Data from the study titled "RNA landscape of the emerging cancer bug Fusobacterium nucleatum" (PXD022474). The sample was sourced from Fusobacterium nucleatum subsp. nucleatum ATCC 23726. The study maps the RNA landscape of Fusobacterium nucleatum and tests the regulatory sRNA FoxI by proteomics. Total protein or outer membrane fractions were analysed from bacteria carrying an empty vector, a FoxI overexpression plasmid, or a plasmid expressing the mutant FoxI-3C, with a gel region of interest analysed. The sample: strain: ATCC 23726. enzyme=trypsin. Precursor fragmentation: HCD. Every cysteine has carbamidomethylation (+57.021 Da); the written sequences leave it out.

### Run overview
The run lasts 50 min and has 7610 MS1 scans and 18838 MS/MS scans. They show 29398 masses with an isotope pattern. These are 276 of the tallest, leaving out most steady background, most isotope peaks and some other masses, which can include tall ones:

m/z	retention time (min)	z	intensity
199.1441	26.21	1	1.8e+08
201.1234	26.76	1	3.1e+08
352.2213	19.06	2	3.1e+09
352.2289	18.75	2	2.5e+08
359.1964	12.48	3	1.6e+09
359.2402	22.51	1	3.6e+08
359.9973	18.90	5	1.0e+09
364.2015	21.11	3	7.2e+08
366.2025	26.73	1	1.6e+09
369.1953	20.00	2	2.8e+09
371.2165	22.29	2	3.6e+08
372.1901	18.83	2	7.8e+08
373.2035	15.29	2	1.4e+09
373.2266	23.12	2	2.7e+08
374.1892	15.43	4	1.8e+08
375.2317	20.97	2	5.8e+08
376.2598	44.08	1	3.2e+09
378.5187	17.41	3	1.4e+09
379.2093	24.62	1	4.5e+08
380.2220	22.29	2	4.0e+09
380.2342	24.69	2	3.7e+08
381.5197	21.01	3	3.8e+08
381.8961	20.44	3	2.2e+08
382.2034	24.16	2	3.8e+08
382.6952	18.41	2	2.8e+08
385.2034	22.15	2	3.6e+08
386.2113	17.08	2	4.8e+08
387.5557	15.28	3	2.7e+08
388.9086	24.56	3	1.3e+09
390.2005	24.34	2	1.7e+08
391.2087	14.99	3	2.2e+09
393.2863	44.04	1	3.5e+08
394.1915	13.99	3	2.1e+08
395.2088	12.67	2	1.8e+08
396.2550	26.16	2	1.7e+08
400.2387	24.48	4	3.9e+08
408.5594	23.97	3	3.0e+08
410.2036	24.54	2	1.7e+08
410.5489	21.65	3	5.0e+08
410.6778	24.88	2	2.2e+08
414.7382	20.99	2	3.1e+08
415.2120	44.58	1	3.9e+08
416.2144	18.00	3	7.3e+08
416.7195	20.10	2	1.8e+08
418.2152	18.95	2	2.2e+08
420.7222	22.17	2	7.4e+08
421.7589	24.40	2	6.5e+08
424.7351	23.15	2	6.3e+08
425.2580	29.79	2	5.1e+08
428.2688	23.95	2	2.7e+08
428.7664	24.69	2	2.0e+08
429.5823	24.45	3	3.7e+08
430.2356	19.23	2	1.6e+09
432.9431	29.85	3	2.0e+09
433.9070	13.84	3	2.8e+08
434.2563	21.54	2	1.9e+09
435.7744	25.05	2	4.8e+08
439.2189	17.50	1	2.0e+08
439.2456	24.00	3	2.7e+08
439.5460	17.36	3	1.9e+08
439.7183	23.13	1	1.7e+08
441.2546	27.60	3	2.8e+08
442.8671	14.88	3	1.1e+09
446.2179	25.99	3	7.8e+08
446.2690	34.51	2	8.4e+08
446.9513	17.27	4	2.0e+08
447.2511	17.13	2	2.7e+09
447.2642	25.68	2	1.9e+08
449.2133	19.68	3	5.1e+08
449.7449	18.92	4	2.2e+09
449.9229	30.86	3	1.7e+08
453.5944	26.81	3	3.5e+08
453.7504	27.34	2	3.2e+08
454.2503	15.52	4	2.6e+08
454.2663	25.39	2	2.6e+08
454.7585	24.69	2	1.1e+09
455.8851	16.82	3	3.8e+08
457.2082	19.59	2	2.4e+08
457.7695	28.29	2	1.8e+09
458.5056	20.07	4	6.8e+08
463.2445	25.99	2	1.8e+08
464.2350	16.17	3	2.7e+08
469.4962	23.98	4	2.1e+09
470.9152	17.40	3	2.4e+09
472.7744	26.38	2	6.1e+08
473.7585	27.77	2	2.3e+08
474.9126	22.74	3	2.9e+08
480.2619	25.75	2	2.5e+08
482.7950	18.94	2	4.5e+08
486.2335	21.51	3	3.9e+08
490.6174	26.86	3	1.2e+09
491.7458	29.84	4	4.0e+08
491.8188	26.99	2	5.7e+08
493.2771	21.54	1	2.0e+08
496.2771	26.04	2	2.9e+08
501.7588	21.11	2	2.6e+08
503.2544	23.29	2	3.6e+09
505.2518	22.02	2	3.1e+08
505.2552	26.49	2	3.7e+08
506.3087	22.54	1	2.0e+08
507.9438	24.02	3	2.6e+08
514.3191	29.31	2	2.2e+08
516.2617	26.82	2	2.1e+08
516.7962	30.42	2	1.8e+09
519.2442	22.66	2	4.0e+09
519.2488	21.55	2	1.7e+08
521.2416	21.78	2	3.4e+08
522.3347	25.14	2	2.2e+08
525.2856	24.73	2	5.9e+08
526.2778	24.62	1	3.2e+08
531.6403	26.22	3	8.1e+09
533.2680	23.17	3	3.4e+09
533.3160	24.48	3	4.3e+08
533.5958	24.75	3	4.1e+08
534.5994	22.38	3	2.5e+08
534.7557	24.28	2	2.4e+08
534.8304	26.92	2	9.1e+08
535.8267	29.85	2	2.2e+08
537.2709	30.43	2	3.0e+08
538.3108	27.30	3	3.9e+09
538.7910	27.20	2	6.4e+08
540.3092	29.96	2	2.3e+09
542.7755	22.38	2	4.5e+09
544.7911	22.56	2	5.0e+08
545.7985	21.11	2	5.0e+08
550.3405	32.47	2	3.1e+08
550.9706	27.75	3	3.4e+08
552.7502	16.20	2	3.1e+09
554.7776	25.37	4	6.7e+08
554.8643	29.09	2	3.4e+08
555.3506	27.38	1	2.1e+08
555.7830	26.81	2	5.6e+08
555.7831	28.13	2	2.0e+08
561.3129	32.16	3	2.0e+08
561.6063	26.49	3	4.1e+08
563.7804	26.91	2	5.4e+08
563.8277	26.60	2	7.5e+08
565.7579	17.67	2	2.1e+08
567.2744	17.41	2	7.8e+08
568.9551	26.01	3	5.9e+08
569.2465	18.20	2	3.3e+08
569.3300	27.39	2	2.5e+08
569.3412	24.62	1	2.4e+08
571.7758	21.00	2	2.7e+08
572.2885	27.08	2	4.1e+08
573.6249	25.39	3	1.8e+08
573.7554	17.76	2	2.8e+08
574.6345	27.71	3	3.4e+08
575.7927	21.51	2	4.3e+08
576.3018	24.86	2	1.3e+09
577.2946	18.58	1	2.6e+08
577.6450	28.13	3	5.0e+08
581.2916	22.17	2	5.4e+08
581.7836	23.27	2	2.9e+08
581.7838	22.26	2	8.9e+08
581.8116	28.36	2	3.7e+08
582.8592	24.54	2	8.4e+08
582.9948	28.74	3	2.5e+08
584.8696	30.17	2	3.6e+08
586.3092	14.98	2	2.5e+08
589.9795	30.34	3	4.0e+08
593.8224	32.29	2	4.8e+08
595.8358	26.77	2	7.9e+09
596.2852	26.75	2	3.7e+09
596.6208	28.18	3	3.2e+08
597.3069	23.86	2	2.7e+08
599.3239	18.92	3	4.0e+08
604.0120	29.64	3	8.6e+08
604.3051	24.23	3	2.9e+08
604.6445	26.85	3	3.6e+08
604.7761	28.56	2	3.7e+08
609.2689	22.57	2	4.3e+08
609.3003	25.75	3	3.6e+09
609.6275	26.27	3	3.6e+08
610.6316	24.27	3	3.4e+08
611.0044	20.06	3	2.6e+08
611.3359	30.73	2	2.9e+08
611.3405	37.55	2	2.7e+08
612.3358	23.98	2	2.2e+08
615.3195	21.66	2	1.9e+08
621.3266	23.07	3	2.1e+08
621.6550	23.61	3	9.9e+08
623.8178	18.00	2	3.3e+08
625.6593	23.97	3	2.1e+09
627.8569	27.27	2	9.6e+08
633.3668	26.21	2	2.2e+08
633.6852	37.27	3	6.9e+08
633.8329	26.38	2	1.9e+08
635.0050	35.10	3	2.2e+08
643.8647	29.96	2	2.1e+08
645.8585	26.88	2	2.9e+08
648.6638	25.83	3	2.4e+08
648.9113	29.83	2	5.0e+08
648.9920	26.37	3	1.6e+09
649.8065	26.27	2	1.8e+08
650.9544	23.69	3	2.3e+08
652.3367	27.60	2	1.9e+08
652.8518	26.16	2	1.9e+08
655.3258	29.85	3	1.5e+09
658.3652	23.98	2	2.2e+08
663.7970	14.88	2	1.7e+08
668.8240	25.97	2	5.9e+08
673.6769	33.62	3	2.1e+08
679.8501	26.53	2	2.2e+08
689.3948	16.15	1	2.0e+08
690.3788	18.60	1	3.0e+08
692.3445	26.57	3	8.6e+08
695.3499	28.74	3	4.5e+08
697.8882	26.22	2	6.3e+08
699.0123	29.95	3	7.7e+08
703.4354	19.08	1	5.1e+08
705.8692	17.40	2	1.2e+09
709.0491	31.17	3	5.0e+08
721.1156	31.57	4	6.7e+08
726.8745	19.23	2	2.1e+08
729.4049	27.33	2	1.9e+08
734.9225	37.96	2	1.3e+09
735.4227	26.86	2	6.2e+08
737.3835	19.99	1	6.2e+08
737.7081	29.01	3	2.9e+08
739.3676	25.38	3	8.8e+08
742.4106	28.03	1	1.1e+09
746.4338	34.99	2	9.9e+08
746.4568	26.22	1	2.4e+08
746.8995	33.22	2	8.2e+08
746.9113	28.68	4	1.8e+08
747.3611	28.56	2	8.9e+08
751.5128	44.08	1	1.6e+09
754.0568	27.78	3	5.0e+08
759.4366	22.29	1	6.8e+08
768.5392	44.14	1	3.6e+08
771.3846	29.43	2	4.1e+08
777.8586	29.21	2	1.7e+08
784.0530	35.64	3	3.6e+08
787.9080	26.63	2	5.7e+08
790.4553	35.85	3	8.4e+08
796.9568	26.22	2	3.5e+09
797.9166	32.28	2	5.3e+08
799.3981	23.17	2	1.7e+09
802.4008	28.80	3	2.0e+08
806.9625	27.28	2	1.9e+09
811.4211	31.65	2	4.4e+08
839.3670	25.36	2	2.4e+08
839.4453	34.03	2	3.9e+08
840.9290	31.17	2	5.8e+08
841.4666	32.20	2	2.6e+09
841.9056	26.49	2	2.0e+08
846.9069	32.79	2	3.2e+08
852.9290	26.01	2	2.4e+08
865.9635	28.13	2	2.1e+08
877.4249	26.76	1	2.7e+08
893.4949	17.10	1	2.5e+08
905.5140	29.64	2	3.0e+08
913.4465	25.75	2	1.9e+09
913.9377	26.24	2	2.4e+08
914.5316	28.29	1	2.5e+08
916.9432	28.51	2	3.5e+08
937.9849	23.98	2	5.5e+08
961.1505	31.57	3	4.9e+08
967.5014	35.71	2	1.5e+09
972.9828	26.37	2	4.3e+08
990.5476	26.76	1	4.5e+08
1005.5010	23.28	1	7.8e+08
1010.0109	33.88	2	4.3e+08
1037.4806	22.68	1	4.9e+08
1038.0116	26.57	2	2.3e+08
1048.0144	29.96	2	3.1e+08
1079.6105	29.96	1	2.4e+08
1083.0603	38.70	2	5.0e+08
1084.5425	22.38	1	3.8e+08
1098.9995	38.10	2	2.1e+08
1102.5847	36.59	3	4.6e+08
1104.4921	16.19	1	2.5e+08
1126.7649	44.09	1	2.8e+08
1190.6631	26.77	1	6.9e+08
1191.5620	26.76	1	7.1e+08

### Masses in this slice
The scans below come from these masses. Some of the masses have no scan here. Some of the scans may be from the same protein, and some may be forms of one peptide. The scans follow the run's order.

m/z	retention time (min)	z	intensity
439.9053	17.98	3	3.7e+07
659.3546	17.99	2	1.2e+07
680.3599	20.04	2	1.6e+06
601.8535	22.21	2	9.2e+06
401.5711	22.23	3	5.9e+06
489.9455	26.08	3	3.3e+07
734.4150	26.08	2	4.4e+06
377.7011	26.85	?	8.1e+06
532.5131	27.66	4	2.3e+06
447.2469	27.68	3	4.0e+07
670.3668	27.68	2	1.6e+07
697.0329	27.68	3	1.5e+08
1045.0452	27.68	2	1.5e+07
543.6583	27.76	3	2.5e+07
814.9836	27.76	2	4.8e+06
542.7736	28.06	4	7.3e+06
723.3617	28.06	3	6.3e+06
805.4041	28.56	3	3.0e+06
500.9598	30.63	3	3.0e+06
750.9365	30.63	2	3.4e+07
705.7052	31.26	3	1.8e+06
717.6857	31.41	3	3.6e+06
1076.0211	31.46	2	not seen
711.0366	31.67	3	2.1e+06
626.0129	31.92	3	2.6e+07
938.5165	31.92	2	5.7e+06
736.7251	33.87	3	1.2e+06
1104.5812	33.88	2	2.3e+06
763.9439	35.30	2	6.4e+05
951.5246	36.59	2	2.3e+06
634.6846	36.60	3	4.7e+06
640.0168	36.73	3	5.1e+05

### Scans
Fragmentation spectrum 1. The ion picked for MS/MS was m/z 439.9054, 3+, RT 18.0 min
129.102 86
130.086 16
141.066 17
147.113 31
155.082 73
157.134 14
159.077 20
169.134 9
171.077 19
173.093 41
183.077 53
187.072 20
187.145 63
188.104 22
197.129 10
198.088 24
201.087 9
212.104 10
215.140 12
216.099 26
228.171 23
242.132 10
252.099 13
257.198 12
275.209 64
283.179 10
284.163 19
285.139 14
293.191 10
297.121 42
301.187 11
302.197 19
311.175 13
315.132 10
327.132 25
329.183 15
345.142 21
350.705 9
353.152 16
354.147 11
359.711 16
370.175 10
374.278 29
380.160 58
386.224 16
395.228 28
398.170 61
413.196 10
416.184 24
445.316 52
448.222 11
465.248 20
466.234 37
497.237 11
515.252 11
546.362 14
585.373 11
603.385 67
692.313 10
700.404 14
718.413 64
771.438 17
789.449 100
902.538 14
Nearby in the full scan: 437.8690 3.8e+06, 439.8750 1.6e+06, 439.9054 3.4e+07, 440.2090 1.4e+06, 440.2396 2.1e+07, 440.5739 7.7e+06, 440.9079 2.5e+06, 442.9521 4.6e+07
Shortlist: {"EANTIADGTAVKK": "confident"}
Protein: threonine ammonia-lyase (ilvA, D5RDB3)
Peak identities: 147.113: y1 | 275.209: y2 | 374.278: y3 | 445.316: y4 | 546.362: y5 | 603.385: y6 | 302.197: y6²⁺ | 718.413: y7 | 359.711: y7²⁺ | 789.449: y8 | 395.228: y8²⁺ | 902.538: y9 | 201.087: b2 | 315.132: b3 | 416.184: b4 | 129.102: y1-H2O | 130.086: y1-NH3 | 257.198: y2-H2O | 585.373: y6-H2O | 293.191: y6-H2O²⁺ | 700.404: y7-H2O | 350.705: y7-H2O²⁺ | 771.438: y8-H2O | 386.224: y8-H2O²⁺ | 183.077: b2-H2O | 297.121: b3-H2O | 398.170: b4-H2O | 173.093: a2 | 141.066: GT-H2O internal | 159.077: GT internal | 187.072: AD internal | 187.145: TI-CO internal | 188.104: NT-CO internal | 197.129: TI-H2O internal | 198.088: NT-H2O internal | 215.140: TI internal | 216.099: NT internal | 228.171: VK internal | 311.175: NTI-H2O internal | 329.183: NTI internal | 345.142: ADGT internal

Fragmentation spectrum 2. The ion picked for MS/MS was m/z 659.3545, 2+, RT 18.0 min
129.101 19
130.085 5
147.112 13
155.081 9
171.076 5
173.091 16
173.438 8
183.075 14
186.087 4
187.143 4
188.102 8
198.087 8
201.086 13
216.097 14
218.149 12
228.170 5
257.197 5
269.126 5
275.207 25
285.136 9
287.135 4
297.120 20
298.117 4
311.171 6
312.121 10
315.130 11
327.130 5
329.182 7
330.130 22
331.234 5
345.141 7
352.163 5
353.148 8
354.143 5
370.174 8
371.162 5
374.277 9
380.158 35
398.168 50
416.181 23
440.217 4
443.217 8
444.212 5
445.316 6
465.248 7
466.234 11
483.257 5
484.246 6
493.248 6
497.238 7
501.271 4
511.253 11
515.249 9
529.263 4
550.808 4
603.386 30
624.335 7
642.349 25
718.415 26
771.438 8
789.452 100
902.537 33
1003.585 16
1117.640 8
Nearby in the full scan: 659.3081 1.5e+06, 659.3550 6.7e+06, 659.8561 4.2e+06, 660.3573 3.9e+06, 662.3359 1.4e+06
The same neutral mass as scan 1, at another charge and at about the same time. The peaks in common include scan 1's y1, y2, y3, y4, y6, y7, y8 and y9.
Shortlist: {"EANTIADGTAVKK": "confident"}
Protein: threonine ammonia-lyase (ilvA, D5RDB3)
Peak identities: 147.112: y1 | 275.207: y2 | 374.277: y3 | 445.316: y4 | 603.386: y6 | 718.415: y7 | 789.452: y8 | 902.537: y9 | 1003.585: y10 | 1117.640: y11 | 201.086: b2 | 315.130: b3 | 416.181: b4 | 529.263: b5 | 130.085: y1-NH3 | 257.197: y2-H2O | 771.438: y8-H2O | 550.808: y11-NH3²⁺ | 183.075: b2-H2O | 297.120: b3-H2O | 398.168: b4-H2O | 511.253: b5-H2O | 173.091: a2 | 287.135: a3 | 501.271: a5 | 186.087: AN internal | 188.102: NT-CO internal | 198.087: NT-H2O internal | 216.097: NT internal | 228.170: VK internal | 311.171: NTI-H2O internal | 329.182: NTI internal | 345.141: ADGT internal

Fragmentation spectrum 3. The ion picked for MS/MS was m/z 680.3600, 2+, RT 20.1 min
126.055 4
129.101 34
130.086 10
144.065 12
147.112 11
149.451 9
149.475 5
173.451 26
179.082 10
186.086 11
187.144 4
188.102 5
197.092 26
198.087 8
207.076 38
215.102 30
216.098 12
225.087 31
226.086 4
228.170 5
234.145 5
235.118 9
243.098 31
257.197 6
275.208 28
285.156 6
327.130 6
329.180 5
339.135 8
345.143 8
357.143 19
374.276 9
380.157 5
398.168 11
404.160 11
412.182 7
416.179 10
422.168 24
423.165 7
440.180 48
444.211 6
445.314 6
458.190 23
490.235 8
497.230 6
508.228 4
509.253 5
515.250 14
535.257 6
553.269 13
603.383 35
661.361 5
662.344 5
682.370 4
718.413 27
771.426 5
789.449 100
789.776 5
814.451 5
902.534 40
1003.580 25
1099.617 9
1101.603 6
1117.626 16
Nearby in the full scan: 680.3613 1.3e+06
Compared with scan 2, this peptide measures about 42.01 Da heavier. Recurring here: scan 2's y3, y4, y6, y7, y8, y9, y10 and y11. Moved by the same mass: that scan's b2 to 243.098, b3 to 357.143, b4 to 458.190.
Shortlist: {"[Acetyl]-EANTIADGTAVKK": "fairly confident"}
Protein: threonine ammonia-lyase (ilvA, D5RDB3)
Peak identities: 147.112: y1 | 275.208: y2 | 374.276: y3 | 445.314: y4 | 603.383: y6 | 718.413: y7 | 789.449: y8 | 902.534: y9 | 1003.580: y10 | 1117.626: y11 | 243.098: b2 | 357.143: b3 | 458.190: b4 | 129.101: y1-H2O | 130.086: y1-NH3 | 257.197: y2-H2O | 1099.617: y11-H2O | 225.087: b2-H2O | 339.135: b3-H2O | 440.180: b4-H2O | 553.269: b5-H2O | 144.065: a1 | 215.102: a2 | 188.102: NT-CO internal | 198.087: NT-H2O internal | 216.098: NT internal | 228.170: VK internal | 329.180: NTI internal | 345.143: ADGT internal

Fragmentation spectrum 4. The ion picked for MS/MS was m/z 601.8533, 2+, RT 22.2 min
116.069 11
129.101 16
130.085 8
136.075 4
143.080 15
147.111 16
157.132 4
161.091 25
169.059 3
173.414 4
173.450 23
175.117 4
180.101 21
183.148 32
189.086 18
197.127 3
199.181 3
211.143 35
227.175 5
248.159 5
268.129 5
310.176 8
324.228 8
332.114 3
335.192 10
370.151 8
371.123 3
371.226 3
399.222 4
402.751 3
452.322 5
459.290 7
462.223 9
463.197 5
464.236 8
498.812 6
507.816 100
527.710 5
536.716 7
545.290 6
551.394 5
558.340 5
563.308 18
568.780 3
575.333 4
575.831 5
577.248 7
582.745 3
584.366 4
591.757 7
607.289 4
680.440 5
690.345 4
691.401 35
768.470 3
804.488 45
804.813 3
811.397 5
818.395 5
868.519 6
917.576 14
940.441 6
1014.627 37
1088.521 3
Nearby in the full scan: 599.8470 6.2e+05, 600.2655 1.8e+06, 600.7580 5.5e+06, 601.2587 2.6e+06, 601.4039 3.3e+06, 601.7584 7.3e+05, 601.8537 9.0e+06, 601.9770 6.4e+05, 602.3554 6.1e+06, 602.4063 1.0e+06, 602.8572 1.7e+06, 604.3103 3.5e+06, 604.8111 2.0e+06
Shortlist: {"STPLIKVESTK": "confident"}
Protein: threonine ammonia-lyase (ilvA, D5RDB3)
Peak identities: 147.111: y1 | 248.159: y2 | 335.192: y3 | 464.236: y4 | 563.308: y5 | 691.401: y6 | 804.488: y7 | 402.751: y7²⁺ | 917.576: y8 | 459.290: y8²⁺ | 1014.627: y9 | 507.816: y9²⁺ | 558.340: y10²⁺ | 189.086: b2 | 399.222: b4 | 868.519: b8 | 130.085: y1-NH3 | 545.290: y5-H2O | 498.812: y9-H2O²⁺ | 268.129: b3-H2O | 161.091: a2 | 199.181: LI-CO internal | 211.143: PL internal | 227.175: LI internal | 324.228: PLI internal | 452.322: PLIK internal | 551.394: PLIKV internal | 680.440: PLIKVE internal

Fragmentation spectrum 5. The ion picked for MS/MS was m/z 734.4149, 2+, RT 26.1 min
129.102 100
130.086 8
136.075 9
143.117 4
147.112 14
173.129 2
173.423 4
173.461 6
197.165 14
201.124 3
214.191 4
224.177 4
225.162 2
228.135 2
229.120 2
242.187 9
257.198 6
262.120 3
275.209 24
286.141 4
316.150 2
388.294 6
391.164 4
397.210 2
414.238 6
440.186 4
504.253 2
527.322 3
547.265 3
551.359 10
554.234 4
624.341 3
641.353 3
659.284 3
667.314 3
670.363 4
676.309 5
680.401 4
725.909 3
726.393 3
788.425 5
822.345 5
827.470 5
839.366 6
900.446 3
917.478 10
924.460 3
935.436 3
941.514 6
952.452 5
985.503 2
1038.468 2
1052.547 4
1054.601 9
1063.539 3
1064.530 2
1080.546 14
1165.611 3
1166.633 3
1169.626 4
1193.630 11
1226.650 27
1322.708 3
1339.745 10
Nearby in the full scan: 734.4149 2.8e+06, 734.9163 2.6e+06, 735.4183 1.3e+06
Shortlist: {"KIGDLNFEYIKK": "confident"}
Protein: threonine ammonia-lyase (ilvA, D5RDB3)
Peak identities: 147.112: y1 | 275.209: y2 | 388.294: y3 | 551.359: y4 | 680.401: y5 | 827.470: y6 | 941.514: y7 | 1054.601: y8 | 1169.626: y9 | 1226.650: y10 | 1339.745: y11 | 670.363: y11²⁺ | 242.187: b2 | 414.238: b4 | 527.322: b5 | 917.478: b8 | 1080.546: b9 | 1193.630: b10 | 129.102: y1-H2O | 130.086: y1-NH3 | 257.198: y2-H2O | 1322.708: y11-NH3 | 224.177: b2-H2O | 225.162: b2-NH3 | 397.210: b4-NH3 | 624.341: b6-NH3 | 900.446: b8-NH3 | 214.191: a2 | 1052.547: a9 | 725.909: parent-NH3²⁺ | 201.124: DL-CO internal | 228.135: LN internal | 229.120: DL internal | 262.120: NF internal | 286.141: IGD internal | 391.164: NFE internal | 440.186: FEY internal | 136.075: immonium Y

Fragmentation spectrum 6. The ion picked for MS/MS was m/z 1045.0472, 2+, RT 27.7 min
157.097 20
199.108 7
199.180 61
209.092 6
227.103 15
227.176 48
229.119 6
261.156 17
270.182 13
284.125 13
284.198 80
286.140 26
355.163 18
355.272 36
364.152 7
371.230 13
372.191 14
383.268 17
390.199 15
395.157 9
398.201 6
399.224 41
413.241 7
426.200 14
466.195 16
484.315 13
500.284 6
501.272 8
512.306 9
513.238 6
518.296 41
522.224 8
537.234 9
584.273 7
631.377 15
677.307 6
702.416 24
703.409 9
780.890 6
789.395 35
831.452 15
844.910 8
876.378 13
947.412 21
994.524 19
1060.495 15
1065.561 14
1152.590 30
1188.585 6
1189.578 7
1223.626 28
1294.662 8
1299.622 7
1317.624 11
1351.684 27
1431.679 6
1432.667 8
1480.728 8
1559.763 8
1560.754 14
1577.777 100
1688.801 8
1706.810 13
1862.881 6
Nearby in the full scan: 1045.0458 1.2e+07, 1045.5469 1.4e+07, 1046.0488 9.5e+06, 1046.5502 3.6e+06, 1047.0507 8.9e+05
Shortlist: {"IIGVEPEGAASAYEAIKENK": "confident"}
Protein: threonine ammonia-lyase (ilvA, D5RDB3)
Peak identities: 261.156: y2 | 390.199: y3 | 518.296: y4 | 631.377: y5 | 702.416: y6 | 831.452: y7 | 994.524: y8 | 1065.561: y9 | 1152.590: y10 | 1223.626: y11 | 1294.662: y12 | 1351.684: y13 | 1480.728: y14 | 1577.777: y15 | 789.395: y15²⁺ | 1706.810: y16 | 227.176: b2 | 284.198: b3 | 383.268: b4 | 512.306: b5 | 372.191: y3-H2O | 500.284: y4-H2O | 501.272: y4-NH3 | 1559.763: y15-H2O | 1560.754: y15-NH3 | 780.890: y15-NH3²⁺ | 1688.801: y16-H2O | 844.910: y16-H2O²⁺ | 199.180: a2 | 355.272: a4 | 484.315: a5 | 157.097: GV internal | 199.108: EP-CO internal | 209.092: EP-H2O internal | 227.103: EP internal | 229.119: VE internal | 270.182: IGV internal | 284.125: PEG internal | 286.140: GVE internal | 355.163: PEGA internal | 364.152: AYE internal | 371.230: IKE internal | 399.224: IGVE internal | 426.200: PEGAA internal

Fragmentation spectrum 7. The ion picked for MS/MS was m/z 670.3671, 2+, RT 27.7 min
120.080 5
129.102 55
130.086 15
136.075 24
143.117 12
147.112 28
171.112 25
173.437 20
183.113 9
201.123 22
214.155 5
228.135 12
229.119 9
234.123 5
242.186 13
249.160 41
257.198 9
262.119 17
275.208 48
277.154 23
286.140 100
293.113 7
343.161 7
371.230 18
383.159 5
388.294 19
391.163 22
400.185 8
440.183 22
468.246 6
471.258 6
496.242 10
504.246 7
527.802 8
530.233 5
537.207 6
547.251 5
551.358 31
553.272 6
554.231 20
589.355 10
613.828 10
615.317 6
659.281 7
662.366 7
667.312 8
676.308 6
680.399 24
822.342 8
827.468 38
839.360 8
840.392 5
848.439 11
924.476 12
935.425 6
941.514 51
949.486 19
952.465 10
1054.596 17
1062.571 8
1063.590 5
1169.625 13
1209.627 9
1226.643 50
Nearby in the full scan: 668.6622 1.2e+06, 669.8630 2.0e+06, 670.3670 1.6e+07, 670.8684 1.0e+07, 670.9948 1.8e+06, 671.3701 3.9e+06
Compared with scan 5, this peptide measures about 128.10 Da lighter. Shared peaks include scan 5's y3, y4, y5, y6, y7, y8, y9 and y10. Shifted by that mass: scan 5's b4 to 286.140 (b3 here).
Shortlist: {"IGDLNFEYIKK": "confident"}
Protein: threonine ammonia-lyase (ilvA, D5RDB3)
Peak identities: 147.112: y1 | 275.208: y2 | 388.294: y3 | 551.358: y4 | 680.399: y5 | 827.468: y6 | 941.514: y7 | 471.258: y7²⁺ | 1054.596: y8 | 527.802: y8²⁺ | 1169.625: y9 | 1226.643: y10 | 613.828: y10²⁺ | 171.112: b2 | 286.140: b3 | 129.102: y1-H2O | 130.086: y1-NH3 | 257.198: y2-H2O | 924.476: y7-NH3 | 1209.627: y10-NH3 | 496.242: b5-NH3 | 935.425: b8-NH3 | 143.117: a2 | 201.123: DL-CO internal | 228.135: LN internal | 229.119: DL internal | 234.123: NF-CO internal | 242.186: IK internal | 249.160: YI-CO internal | 262.119: NF internal | 277.154: YI internal | 293.113: EY internal | 343.161: DLN internal | 391.163: NFE internal | 400.185: GDLN internal | 440.183: FEY internal | 504.246: LNFE internal | 120.080: immonium F | 136.075: immonium Y

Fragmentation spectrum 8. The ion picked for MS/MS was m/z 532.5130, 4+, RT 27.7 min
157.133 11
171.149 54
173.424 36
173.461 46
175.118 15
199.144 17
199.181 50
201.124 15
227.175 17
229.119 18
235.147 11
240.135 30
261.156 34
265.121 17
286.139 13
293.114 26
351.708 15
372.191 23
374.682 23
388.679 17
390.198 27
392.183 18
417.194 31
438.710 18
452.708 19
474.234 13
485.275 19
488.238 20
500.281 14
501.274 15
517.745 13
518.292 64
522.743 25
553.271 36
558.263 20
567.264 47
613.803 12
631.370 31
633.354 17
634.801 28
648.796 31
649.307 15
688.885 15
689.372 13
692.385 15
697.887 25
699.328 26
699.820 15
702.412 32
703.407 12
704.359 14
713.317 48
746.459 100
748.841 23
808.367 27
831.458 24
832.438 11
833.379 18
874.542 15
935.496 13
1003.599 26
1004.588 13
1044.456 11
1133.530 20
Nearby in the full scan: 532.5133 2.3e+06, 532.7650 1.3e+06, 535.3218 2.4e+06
Against scan 6, the neutral mass is about 37.94 Da heavier. Recurring here: that scan's b2, y2, y3, y4, y5, y6 and y7. Shifted by that mass, divided by the ion's charge: that scan's y15²⁺ to 808.367.
Shortlist: {"IIGVEPEGAASAYEAIKENK and a calcium ion in place of two protons (+37.947 Da), position not fixed by the fragments": "fairly confident"}
Protein: threonine ammonia-lyase (ilvA, D5RDB3)
Peak identities: 261.156: y2 | 390.198: y3 | 518.292: y4 | 631.370: y5 | 702.412: y6 | 351.708: y6²⁺ | 831.458: y7 | 808.367: y15²⁺ | 227.175: b2 | 833.379: b8 | 1133.530: b12 | 372.191: y3-H2O | 500.281: y4-H2O | 501.274: y4-NH3 | 1044.456: b11-H2O | 199.181: a2 | 286.139: GVE internal | 485.275: IKEN internal

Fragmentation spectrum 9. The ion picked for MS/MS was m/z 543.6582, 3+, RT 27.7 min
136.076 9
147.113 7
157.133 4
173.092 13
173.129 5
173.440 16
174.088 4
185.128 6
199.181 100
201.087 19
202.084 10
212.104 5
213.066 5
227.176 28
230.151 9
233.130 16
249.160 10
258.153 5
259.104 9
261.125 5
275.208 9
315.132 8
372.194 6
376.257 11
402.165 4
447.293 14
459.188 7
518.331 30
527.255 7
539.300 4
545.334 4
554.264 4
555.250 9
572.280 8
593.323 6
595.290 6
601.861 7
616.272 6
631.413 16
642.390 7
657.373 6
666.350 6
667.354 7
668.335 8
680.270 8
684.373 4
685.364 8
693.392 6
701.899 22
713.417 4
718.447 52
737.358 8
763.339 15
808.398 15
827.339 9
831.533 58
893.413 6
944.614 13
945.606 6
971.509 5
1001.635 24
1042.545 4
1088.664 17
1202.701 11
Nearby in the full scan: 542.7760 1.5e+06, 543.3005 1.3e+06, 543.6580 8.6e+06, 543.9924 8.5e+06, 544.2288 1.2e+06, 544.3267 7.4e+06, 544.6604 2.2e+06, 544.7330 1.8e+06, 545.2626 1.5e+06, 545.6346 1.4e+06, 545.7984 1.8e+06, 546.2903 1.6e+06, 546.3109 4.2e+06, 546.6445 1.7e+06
Shortlist: {"IIAENSGILSIAATKK": "confident"}
Protein: threonine ammonia-lyase (ilvA, D5RDB3)
Peak identities: 147.113: y1 | 275.208: y2 | 376.257: y3 | 447.293: y4 | 518.331: y5 | 631.413: y6 | 718.447: y7 | 831.533: y8 | 944.614: y9 | 1001.635: y10 | 1088.664: y11 | 1202.701: y12 | 601.861: y12²⁺ | 701.899: y14²⁺ | 227.176: b2 | 657.373: y13-H2O²⁺ | 693.392: y14-NH3²⁺ | 199.181: a2 | 157.133: IA-CO internal | 173.092: AT internal | 174.088: NS-CO internal | 185.128: IA internal | 201.087: AE internal | 202.084: NS internal | 230.151: TK internal | 259.104: NSG internal | 315.132: AEN internal | 402.165: AENS internal

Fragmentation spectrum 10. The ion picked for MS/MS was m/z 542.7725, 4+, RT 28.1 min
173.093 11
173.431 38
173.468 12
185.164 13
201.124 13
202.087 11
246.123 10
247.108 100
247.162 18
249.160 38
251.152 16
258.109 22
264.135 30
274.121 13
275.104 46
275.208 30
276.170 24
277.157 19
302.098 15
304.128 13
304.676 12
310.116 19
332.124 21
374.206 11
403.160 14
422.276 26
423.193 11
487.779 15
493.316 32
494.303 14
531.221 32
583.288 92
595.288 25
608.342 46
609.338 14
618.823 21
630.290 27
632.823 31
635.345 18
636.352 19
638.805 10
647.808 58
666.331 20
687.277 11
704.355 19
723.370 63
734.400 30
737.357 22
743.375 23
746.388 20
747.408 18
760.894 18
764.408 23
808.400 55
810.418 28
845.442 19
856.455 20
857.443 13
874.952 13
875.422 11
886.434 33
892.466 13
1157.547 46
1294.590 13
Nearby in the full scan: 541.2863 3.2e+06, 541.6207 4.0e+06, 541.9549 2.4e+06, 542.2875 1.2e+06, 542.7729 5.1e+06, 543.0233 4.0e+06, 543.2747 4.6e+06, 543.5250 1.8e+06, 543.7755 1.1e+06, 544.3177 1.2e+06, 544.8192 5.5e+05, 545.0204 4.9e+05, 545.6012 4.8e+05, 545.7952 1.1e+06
Shortlist: {"QYGAEVILHGDVYDDAFKK": "confident"}
Protein: threonine ammonia-lyase (ilvA, D5RDB3)
Peak identities: 275.208: y2 | 422.276: y3 | 493.316: y4 | 247.162: y4²⁺ | 608.342: y5 | 304.676: y5²⁺ | 723.370: y6 | 886.434: y7 | 1157.547: y10 | 1294.590: y11 | 647.808: y11²⁺ | 704.355: y12²⁺ | 760.894: y13²⁺ | 810.418: y14²⁺ | 874.952: y15²⁺ | 638.805: y11-H2O²⁺ | 274.121: b2-H2O | 275.104: b2-NH3 | 332.124: b3-NH3 | 403.160: b4-NH3 | 531.221: b5-H2O | 630.290: b6-H2O | 743.375: b7-H2O | 856.455: b8-H2O | 857.443: b8-NH3 | 583.288: b11-H2O²⁺ | 632.823: b12-H2O²⁺ | 264.135: a2 | 251.152: LH internal | 258.109: GAE internal | 276.170: FK internal | 302.098: DDA internal | 310.116: HGD internal

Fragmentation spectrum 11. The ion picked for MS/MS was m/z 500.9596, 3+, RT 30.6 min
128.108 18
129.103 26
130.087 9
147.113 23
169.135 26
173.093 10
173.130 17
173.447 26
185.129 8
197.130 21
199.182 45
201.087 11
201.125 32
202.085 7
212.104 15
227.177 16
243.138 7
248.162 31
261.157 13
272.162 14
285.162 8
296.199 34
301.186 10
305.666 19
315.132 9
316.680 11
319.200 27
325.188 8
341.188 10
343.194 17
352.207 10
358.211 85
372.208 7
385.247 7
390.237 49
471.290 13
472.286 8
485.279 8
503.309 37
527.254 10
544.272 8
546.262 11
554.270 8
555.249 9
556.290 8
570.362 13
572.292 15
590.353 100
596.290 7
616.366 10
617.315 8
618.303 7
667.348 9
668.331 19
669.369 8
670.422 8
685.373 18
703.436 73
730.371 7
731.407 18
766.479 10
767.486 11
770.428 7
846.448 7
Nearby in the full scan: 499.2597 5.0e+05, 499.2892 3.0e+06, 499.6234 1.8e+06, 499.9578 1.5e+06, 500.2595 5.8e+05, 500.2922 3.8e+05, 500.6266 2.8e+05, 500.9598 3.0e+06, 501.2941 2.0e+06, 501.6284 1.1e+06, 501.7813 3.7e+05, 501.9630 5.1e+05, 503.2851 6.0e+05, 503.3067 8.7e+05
Relative to scan 9, this peptide measures about 128.10 Da lighter. Recurring here: that scan's b2 and y1. Moved by the same mass: that scan's y3 to 248.162 (y2 here), y4 to 319.200 (y3 here), y5 to 390.237 (y4 here), y7 to 590.353 (y6 here), y8 to 703.436 (y7 here).
Shortlist: {"IIAENSGILSIAATK": "confident"}
Protein: threonine ammonia-lyase (ilvA, D5RDB3)
Peak identities: 147.113: y1 | 248.162: y2 | 319.200: y3 | 390.237: y4 | 590.353: y6 | 703.436: y7 | 227.177: b2 | 129.103: y1-H2O | 130.087: y1-NH3 | 301.186: y3-H2O | 472.286: y10-NH3²⁺ | 667.348: b7-H2O | 668.331: b7-NH3 | 199.182: a2 | 272.162: SIA internal | 315.132: AEN internal | 385.247: LSIA internal

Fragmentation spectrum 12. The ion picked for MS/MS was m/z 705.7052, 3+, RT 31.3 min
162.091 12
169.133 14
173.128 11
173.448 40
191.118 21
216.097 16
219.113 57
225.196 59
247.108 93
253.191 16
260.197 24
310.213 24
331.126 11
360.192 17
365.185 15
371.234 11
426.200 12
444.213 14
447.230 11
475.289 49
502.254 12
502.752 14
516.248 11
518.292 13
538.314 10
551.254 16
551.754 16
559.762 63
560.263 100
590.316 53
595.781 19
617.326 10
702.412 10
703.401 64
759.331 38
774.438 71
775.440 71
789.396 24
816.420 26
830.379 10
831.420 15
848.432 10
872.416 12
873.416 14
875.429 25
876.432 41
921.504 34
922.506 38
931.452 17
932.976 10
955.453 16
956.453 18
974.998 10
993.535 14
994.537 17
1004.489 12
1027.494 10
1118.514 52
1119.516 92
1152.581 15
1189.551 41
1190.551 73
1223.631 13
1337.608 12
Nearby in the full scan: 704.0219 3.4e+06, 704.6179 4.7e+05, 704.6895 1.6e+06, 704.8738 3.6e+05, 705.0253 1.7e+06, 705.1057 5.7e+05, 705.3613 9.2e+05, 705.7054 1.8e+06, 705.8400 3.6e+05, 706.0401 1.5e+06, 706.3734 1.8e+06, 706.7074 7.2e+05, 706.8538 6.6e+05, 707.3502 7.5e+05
Shortlist: {"[Delta:H(2)C(2)]-IIGVEPEGAASAYEAIKENK": "doubtful"}
Protein: threonine ammonia-lyase (ilvA, D5RDB3), if the peptide is right
Peak identities: 518.292: y4 | 702.412: y6 | 994.537: y8 | 1152.581: y10 | 1223.631: y11 | 789.396: y15²⁺ | 253.191: b2 | 310.213: b3 | 538.314: b5 | 225.196: a2

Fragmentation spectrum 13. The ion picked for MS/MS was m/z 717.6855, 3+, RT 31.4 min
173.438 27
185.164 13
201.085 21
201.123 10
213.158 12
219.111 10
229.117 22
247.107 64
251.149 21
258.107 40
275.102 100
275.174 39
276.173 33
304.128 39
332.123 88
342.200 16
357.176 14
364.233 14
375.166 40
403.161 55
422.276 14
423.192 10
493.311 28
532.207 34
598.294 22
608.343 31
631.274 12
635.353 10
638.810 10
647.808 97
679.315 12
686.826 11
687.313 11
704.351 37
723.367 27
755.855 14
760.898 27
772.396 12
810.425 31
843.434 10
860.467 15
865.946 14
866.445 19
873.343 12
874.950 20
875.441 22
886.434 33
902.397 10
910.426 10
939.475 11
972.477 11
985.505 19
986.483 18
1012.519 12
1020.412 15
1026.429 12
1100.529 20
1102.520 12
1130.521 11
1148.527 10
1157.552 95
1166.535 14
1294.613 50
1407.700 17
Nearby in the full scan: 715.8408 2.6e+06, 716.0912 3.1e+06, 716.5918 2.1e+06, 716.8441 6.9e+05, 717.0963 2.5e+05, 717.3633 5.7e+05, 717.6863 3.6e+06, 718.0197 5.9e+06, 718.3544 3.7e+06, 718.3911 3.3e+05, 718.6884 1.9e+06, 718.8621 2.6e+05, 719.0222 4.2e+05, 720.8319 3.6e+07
Against scan 10, the neutral mass is about 17.03 Da lighter. Recurring here: scan 10's y7, y10, y11, y11²⁺, y12²⁺, y13²⁺, y14²⁺ and y15²⁺.
Shortlist: {"[Gln->pyro-Glu]-QYGAEVILHGDVYDDAFKK": "confident"}
Protein: threonine ammonia-lyase (ilvA, D5RDB3)
Peak identities: 422.276: y3 | 493.311: y4 | 608.343: y5 | 723.367: y6 | 886.434: y7 | 985.505: y8 | 1100.529: y9 | 1157.552: y10 | 1294.613: y11 | 647.808: y11²⁺ | 1407.700: y12 | 704.351: y12²⁺ | 760.898: y13²⁺ | 810.425: y14²⁺ | 874.950: y15²⁺ | 275.102: b2 | 332.123: b3 | 403.161: b4 | 532.207: b5 | 631.274: b6 | 1166.535: b11 | 638.810: y11-H2O²⁺ | 865.946: y15-H2O²⁺ | 866.445: y15-NH3²⁺ | 1148.527: b11-H2O | 247.107: a2 | 304.128: a3 | 375.166: a4 | 185.164: VI-CO internal | 201.123: EV-CO internal | 213.158: VI internal | 219.111: AF internal | 229.117: EV internal | 251.149: LH internal | 276.173: FK internal | 357.176: GAEV internal | 364.233: ILH internal

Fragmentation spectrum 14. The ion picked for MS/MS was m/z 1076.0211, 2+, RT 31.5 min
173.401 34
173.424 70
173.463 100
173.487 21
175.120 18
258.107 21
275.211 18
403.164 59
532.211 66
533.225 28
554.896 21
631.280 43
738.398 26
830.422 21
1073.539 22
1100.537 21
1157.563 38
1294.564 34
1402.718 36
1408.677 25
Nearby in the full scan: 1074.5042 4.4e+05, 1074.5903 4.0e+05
Same neutral mass as scan 13, at another charge and at about the same time. Shared peaks include scan 13's b4, b5, b6, y9 and y10.
Shortlist: {"[Gln->pyro-Glu]-QYGAEVILHGDVYDDAFKK": "fairly confident"}
Protein: threonine ammonia-lyase (ilvA, D5RDB3)
Peak identities: 275.211: y2 | 1100.537: y9 | 1157.563: y10 | 403.164: b4 | 532.211: b5 | 631.280: b6

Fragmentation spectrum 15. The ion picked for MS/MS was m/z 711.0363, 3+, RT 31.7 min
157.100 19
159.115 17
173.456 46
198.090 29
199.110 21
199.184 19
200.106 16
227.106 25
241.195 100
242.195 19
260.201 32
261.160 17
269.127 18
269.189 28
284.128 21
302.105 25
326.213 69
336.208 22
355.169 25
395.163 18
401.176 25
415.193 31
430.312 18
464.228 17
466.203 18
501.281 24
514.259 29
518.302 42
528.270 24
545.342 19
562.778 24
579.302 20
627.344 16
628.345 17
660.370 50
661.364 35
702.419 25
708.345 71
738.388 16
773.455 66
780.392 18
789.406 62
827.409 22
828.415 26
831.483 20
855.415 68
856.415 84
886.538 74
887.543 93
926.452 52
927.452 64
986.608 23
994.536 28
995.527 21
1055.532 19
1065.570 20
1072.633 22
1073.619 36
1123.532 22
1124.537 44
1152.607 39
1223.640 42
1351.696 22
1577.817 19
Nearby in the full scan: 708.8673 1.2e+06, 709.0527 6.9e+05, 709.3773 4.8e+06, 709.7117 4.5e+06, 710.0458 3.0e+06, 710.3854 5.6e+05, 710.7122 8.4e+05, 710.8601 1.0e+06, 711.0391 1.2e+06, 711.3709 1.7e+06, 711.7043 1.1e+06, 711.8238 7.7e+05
Relative to scan 6, the neutral mass is about 42.01 Da heavier. Shared peaks include that scan's y4, y6, y8, y9, y10, y11, y13 and y15²⁺. Shifted by that mass: scan 6's b2 to 269.189, b3 to 326.213.
Shortlist: {"[Acetyl]-IIGVEPEGAASAYEAIKENK": "leaning"}
Protein: threonine ammonia-lyase (ilvA, D5RDB3), if the peptide is right
Peak identities: 261.160: y2 | 518.302: y4 | 702.419: y6 | 994.536: y8 | 1065.570: y9 | 1152.607: y10 | 1223.640: y11 | 1351.696: y13 | 1577.817: y15 | 789.406: y15²⁺ | 269.189: b2 | 326.213: b3 | 780.392: y15-H2O²⁺ | 241.195: a2 | 200.106: GAA internal | 284.128: PEG internal | 355.169: PEGA internal

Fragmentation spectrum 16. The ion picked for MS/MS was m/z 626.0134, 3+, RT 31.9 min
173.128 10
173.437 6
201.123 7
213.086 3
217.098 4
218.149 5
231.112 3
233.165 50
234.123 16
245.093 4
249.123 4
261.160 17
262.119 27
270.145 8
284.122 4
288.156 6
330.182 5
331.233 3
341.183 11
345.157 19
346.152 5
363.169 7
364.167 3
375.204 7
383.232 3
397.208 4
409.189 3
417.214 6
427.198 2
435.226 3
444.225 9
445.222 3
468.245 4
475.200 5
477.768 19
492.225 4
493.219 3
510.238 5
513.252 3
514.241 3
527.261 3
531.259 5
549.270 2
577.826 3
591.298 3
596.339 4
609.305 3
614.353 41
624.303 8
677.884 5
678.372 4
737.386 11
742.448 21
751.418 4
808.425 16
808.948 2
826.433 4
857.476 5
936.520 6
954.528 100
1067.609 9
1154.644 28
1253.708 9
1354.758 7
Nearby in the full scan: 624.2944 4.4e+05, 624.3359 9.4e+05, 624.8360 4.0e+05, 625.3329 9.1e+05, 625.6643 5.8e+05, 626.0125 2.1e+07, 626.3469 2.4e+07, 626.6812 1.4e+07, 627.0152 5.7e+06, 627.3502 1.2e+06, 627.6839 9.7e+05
Shortlist: {"IFNFTVSIPDKPGELAK": "confident"}
Protein: threonine ammonia-lyase (ilvA, D5RDB3)
Peak identities: 218.149: y2 | 331.233: y3 | 614.353: y6 | 742.448: y7 | 857.476: y8 | 954.528: y9 | 477.768: y9²⁺ | 1067.609: y10 | 1154.644: y11 | 577.826: y11²⁺ | 1253.708: y12 | 1354.758: y13 | 677.884: y13²⁺ | 751.418: y14²⁺ | 261.160: b2 | 375.204: b3 | 201.123: y2-NH3 | 596.339: y6-H2O | 936.520: y9-H2O | 233.165: a2 | 213.086: PD internal | 231.112: FT-H2O internal | 234.123: FN-CO internal | 249.123: FT internal | 262.119: FN internal | 270.145: TVS-H2O internal | 284.122: PGE internal | 288.156: TVS internal | 341.183: PDK internal | 345.157: NFT-H2O internal | 363.169: NFT internal | 397.208: PGEL internal | 409.189: FNF internal | 435.226: FTVS internal | 468.245: PGELA internal | 510.238: FNFT internal | 624.303: PDKPGE internal

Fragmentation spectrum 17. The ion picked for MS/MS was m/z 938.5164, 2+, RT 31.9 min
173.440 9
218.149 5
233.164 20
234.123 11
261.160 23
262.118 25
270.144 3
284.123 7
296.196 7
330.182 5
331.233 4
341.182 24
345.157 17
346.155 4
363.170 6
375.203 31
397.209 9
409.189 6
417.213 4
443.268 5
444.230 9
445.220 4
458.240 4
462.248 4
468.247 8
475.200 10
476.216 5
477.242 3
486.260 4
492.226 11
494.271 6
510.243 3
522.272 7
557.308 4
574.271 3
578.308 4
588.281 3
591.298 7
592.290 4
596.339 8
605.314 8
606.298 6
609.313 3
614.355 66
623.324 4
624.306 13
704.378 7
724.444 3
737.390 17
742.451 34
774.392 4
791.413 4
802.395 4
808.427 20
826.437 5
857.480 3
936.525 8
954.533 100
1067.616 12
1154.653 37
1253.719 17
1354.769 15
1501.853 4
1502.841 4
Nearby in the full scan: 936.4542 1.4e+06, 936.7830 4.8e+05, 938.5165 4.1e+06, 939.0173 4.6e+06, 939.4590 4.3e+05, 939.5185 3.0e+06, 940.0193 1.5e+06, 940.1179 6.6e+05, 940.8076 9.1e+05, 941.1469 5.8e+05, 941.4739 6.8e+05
Same neutral mass as scan 16, at another charge and at about the same time. The peaks in common include scan 16's y6, y7, y8, y9, y10, y11, y12 and y13.
Shortlist: {"IFNFTVSIPDKPGELAK": "confident"}
Protein: threonine ammonia-lyase (ilvA, D5RDB3)
Peak identities: 218.149: y2 | 331.233: y3 | 614.355: y6 | 742.451: y7 | 857.480: y8 | 954.533: y9 | 1067.616: y10 | 1154.653: y11 | 1253.719: y12 | 1354.769: y13 | 1501.853: y14 | 261.160: b2 | 375.203: b3 | 522.272: b4 | 623.324: b5 | 596.339: y6-H2O | 724.444: y7-H2O | 936.525: y9-H2O | 605.314: b5-H2O | 606.298: b5-NH3 | 704.378: b6-H2O | 791.413: b7-H2O | 233.164: a2 | 262.118: FN internal | 284.123: PGE internal | 341.182: PDK internal | 345.157: NFT-H2O internal | 363.170: NFT internal | 397.209: PGEL internal | 409.189: FNF internal | 468.247: PGELA internal | 624.306: PDKPGE internal

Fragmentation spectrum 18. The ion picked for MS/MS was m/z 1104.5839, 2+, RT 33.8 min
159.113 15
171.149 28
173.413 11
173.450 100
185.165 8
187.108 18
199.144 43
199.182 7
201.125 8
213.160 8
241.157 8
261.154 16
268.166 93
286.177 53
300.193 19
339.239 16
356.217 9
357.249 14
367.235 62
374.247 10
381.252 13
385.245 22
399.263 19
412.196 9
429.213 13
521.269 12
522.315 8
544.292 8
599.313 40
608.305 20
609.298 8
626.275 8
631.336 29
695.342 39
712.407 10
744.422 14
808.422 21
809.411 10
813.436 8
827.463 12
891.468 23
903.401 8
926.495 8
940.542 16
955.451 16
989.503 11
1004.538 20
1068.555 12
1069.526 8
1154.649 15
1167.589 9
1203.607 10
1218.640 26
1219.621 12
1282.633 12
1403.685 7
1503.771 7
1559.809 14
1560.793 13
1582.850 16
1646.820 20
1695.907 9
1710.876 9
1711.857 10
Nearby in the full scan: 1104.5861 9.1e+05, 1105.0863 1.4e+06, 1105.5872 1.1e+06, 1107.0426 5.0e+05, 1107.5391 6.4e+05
Shortlist: {"VVSVISGGNIDVLM[Oxidation]ISSM[Oxidation]INK": "confident"}
Protein: threonine ammonia-lyase (ilvA, D5RDB3)
Peak identities: 261.154: y2 | 374.247: y3 | 521.269: y4 | 608.305: y5 | 695.342: y6 | 808.422: y7 | 955.451: y8 | 1068.555: y9 | 1167.589: y10 | 1282.633: y11 | 199.144: b2 | 286.177: b3 | 385.245: b4 | 813.436: b9 | 631.336: y6-CH4SO | 744.422: y7-CH4SO | 1004.538: y9-CH4SO | 1218.640: y11-CH4SO | 1559.809: y15-CH4SO | 268.166: b3-H2O | 367.235: b4-H2O | 1582.850: b16-H2O | 171.149: a2 | 357.249: a4 | 159.113: VS-CO internal | 185.165: VI-CO internal | 187.108: VS internal | 201.125: IS internal | 213.160: VI internal | 300.193: SVI internal

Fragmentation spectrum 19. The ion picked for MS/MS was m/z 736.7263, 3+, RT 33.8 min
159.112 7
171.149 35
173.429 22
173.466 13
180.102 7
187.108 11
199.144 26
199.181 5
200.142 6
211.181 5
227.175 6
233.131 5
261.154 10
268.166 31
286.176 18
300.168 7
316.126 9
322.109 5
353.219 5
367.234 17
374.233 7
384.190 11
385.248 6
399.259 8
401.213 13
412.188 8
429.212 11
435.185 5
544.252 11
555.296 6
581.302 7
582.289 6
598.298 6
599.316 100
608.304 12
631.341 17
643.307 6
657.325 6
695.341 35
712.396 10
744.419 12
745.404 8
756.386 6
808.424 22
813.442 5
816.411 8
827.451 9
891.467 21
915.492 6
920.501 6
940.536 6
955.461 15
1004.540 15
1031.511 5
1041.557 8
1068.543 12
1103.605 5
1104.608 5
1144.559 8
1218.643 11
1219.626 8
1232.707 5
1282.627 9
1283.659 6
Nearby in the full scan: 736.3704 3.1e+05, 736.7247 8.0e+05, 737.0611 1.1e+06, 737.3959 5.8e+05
The same neutral mass as scan 18, in a different charge state and at about the same time. Recurring here: that scan's b9, y2, y5, y6, y7, y8, y9 and y11.
Shortlist: {"VVSVISGGNIDVLM[Oxidation]ISSM[Oxidation]INK": "confident"}
Protein: threonine ammonia-lyase (ilvA, D5RDB3)
Peak identities: 261.154: y2 | 374.233: y3 | 608.304: y5 | 695.341: y6 | 808.424: y7 | 955.461: y8 | 1068.543: y9 | 1282.627: y11 | 199.144: b2 | 286.176: b3 | 385.248: b4 | 813.442: b9 | 1041.557: b11 | 631.341: y6-CH4SO | 1004.540: y9-CH4SO | 1103.605: y10-CH4SO | 1218.643: y11-CH4SO | 268.166: b3-H2O | 367.234: b4-H2O | 171.149: a2 | 316.126: SGGN internal | 322.109: SSM[Oxidation] internal | 399.259: VSVI internal | 1104.608: y10-CH4SO+i

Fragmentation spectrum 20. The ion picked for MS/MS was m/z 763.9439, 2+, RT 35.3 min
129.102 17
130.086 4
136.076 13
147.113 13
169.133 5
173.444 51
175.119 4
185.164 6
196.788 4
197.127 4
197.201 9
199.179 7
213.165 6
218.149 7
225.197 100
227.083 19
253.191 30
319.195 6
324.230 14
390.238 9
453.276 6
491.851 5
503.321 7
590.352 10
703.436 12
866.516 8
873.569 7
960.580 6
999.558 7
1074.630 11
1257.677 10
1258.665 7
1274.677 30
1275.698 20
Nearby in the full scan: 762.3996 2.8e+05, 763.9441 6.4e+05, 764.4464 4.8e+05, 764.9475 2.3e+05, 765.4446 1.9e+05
Against scan 11, this peptide measures about 26.02 Da heavier. Recurring here: scan 11's y1, y3, y4, y6 and y7. Shifted by that mass: that scan's b2 to 253.191.
Shortlist: {"[Delta:H(2)C(2)]-IIAENSGILSIAATK": "fairly confident"}
Protein: threonine ammonia-lyase (ilvA, D5RDB3)
Peak identities: 147.113: y1 | 319.195: y3 | 390.238: y4 | 503.321: y5 | 590.352: y6 | 703.436: y7 | 960.580: y10 | 1074.630: y11 | 1274.677: y13 | 253.191: b2 | 324.230: b3 | 453.276: b4 | 129.102: y1-H2O | 130.086: y1-NH3 | 1257.677: y13-NH3 | 225.197: a2

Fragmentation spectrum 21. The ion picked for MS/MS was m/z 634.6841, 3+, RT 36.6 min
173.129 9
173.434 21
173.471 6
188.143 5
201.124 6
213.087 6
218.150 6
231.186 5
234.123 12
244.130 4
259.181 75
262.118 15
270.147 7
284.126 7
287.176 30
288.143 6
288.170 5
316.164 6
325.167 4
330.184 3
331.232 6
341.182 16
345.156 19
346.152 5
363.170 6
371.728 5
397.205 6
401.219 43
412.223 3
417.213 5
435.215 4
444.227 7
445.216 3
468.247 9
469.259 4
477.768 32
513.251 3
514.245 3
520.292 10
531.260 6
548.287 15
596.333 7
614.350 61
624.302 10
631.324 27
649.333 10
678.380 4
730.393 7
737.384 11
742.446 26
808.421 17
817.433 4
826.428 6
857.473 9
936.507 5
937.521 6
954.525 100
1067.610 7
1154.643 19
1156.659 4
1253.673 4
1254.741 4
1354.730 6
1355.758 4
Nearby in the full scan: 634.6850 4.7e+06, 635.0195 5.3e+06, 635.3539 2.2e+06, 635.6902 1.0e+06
Compared with scan 16, the neutral mass is about 26.01 Da heavier. Shared peaks include that scan's y3, y6, y7, y8, y9, y9²⁺, y10 and y11. Moved by the same mass: scan 16's b2 to 287.176, b3 to 401.219.
Shortlist: {"[Delta:H(2)C(2)]-IFNFTVSIPDKPGELAK": "fairly confident"}
Protein: threonine ammonia-lyase (ilvA, D5RDB3)
Peak identities: 218.150: y2 | 331.232: y3 | 614.350: y6 | 742.446: y7 | 371.728: y7²⁺ | 857.473: y8 | 954.525: y9 | 477.768: y9²⁺ | 1067.610: y10 | 1154.643: y11 | 287.176: b2 | 401.219: b3 | 548.287: b4 | 649.333: b5 | 201.124: y2-NH3 | 936.507: y9-H2O | 531.260: b4-NH3 | 631.324: b5-H2O | 730.393: b6-H2O | 259.181: a2 | 520.292: a4 | 213.087: PD internal | 234.123: FN-CO internal | 244.130: DK internal | 262.118: FN internal | 284.126: PGE internal | 341.182: PDK internal | 397.205: PGEL internal | 468.247: PGELA internal | 624.302: PDKPGE internal

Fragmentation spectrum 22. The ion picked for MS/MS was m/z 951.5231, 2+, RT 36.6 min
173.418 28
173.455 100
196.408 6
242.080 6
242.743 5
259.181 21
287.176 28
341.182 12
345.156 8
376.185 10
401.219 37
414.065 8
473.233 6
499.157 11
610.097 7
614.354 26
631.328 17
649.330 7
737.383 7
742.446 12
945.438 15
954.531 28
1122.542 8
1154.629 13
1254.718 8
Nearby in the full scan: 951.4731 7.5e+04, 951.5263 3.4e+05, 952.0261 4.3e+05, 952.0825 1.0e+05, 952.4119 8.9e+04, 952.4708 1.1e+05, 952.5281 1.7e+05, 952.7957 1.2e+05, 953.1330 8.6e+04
Shortlist: {"[Delta:H(2)C(2)]-IFNFTVSIPDKPGELAK": "tentative"}
Protein: threonine ammonia-lyase (ilvA, D5RDB3), if the peptide is right
Peak identities: 614.354: y6 | 742.446: y7 | 954.531: y9 | 1154.629: y11 | 287.176: b2 | 401.219: b3 | 649.330: b5 | 631.328: b5-H2O | 259.181: a2 | 341.182: PDK internal

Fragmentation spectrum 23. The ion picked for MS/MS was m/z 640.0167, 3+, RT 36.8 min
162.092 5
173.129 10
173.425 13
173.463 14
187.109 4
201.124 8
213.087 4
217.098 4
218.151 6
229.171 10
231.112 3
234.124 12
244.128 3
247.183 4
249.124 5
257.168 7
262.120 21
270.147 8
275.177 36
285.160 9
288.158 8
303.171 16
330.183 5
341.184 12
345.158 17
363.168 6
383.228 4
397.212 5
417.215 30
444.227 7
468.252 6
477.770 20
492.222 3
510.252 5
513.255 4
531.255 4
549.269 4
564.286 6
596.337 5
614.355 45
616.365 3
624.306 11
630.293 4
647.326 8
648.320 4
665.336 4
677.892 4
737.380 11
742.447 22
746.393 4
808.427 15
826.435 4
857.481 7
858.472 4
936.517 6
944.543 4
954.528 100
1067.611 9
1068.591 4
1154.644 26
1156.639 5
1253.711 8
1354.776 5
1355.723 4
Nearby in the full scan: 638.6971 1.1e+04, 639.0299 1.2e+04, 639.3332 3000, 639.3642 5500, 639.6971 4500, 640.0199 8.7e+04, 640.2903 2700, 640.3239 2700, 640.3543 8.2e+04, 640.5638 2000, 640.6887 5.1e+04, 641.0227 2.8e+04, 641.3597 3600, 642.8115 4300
Against scan 16, this peptide measures about 42.01 Da heavier. The peaks in common include scan 16's y8, y9, y9²⁺, y10, y11, y12, y13 and y13²⁺. Shifted by that mass: scan 16's b2 to 303.171, b3 to 417.215.
Shortlist: {"[Acetyl]-IFNFTVSIPDKPGELAK": "fairly confident"}
Protein: threonine ammonia-lyase (ilvA, D5RDB3)
Peak identities: 218.151: y2 | 614.355: y6 | 742.447: y7 | 857.481: y8 | 954.528: y9 | 477.770: y9²⁺ | 1067.611: y10 | 1154.644: y11 | 1253.711: y12 | 1354.776: y13 | 677.892: y13²⁺ | 808.427: y15²⁺ | 303.171: b2 | 417.215: b3 | 564.286: b4 | 665.336: b5 | 201.124: y2-NH3 | 596.337: y6-H2O | 936.517: y9-H2O | 285.160: b2-H2O | 647.326: b5-H2O | 746.393: b6-H2O | 275.177: a2 | 187.109: VS internal | 213.087: PD internal | 231.112: FT-H2O internal | 234.124: FN-CO internal | 249.124: FT internal | 262.120: FN internal | 270.147: TVS-H2O internal | 288.158: TVS internal | 341.184: PDK internal | 345.158: NFT-H2O internal | 363.168: NFT internal | 397.212: PGEL internal | 624.306: PDKPGE internal

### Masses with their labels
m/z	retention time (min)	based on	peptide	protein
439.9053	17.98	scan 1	EANTIADGTAVKK	ilvA
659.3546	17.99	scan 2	EANTIADGTAVKK	ilvA
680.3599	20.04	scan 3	[Acetyl]-EANTIADGTAVKK	ilvA
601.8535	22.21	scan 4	STPLIKVESTK	ilvA
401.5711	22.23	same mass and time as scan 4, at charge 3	STPLIKVESTK	ilvA
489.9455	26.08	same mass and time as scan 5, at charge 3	KIGDLNFEYIKK	ilvA
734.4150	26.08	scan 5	KIGDLNFEYIKK	ilvA
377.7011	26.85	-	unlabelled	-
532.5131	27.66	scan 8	IIGVEPEGAASAYEAIKENK plus a calcium ion in place of two protons (+37.947 Da), site not determined	ilvA
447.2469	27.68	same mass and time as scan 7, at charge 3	IGDLNFEYIKK	ilvA
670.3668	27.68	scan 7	IGDLNFEYIKK	ilvA
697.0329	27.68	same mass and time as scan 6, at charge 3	IIGVEPEGAASAYEAIKENK	ilvA
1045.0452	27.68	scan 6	IIGVEPEGAASAYEAIKENK	ilvA
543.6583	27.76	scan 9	IIAENSGILSIAATKK	ilvA
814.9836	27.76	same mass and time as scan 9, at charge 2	IIAENSGILSIAATKK	ilvA
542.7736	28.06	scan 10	QYGAEVILHGDVYDDAFKK	ilvA
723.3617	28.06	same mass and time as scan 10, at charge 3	QYGAEVILHGDVYDDAFKK	ilvA
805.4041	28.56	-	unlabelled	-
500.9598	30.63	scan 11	IIAENSGILSIAATK	ilvA
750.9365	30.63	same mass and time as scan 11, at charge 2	IIAENSGILSIAATK	ilvA
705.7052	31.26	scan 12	[Delta:H(2)C(2)]-IIGVEPEGAASAYEAIKENK (only a guess)	ilvA, if the peptide is right
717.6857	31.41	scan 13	[Gln->pyro-Glu]-QYGAEVILHGDVYDDAFKK	ilvA
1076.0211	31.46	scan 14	[Gln->pyro-Glu]-QYGAEVILHGDVYDDAFKK	ilvA
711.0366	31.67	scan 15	[Acetyl]-IIGVEPEGAASAYEAIKENK (uncertain)	ilvA, if the peptide is right
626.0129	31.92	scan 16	IFNFTVSIPDKPGELAK	ilvA
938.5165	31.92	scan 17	IFNFTVSIPDKPGELAK	ilvA
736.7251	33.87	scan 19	VVSVISGGNIDVLM[Oxidation]ISSM[Oxidation]INK	ilvA
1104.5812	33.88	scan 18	VVSVISGGNIDVLM[Oxidation]ISSM[Oxidation]INK	ilvA
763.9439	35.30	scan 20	[Delta:H(2)C(2)]-IIAENSGILSIAATK	ilvA
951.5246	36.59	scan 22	[Delta:H(2)C(2)]-IFNFTVSIPDKPGELAK (only a guess)	ilvA, if the peptide is right
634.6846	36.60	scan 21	[Delta:H(2)C(2)]-IFNFTVSIPDKPGELAK	ilvA
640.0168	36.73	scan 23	[Acetyl]-IFNFTVSIPDKPGELAK	ilvA

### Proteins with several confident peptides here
- Scans 1, 2, 3, 4, 5, 6, 7, 8, 9, 10, 11, 13, 14, 16, 17, 18, 19, 20, 21 and 23: 10 peptides of threonine ammonia-lyase (ilvA, D5RDB3). These scans cover residues 101-130, 198-217, 223-246, 272-287, 295-315 and 323-339 of its 404 residues. Scans 12, 15 and 22 may belong here too.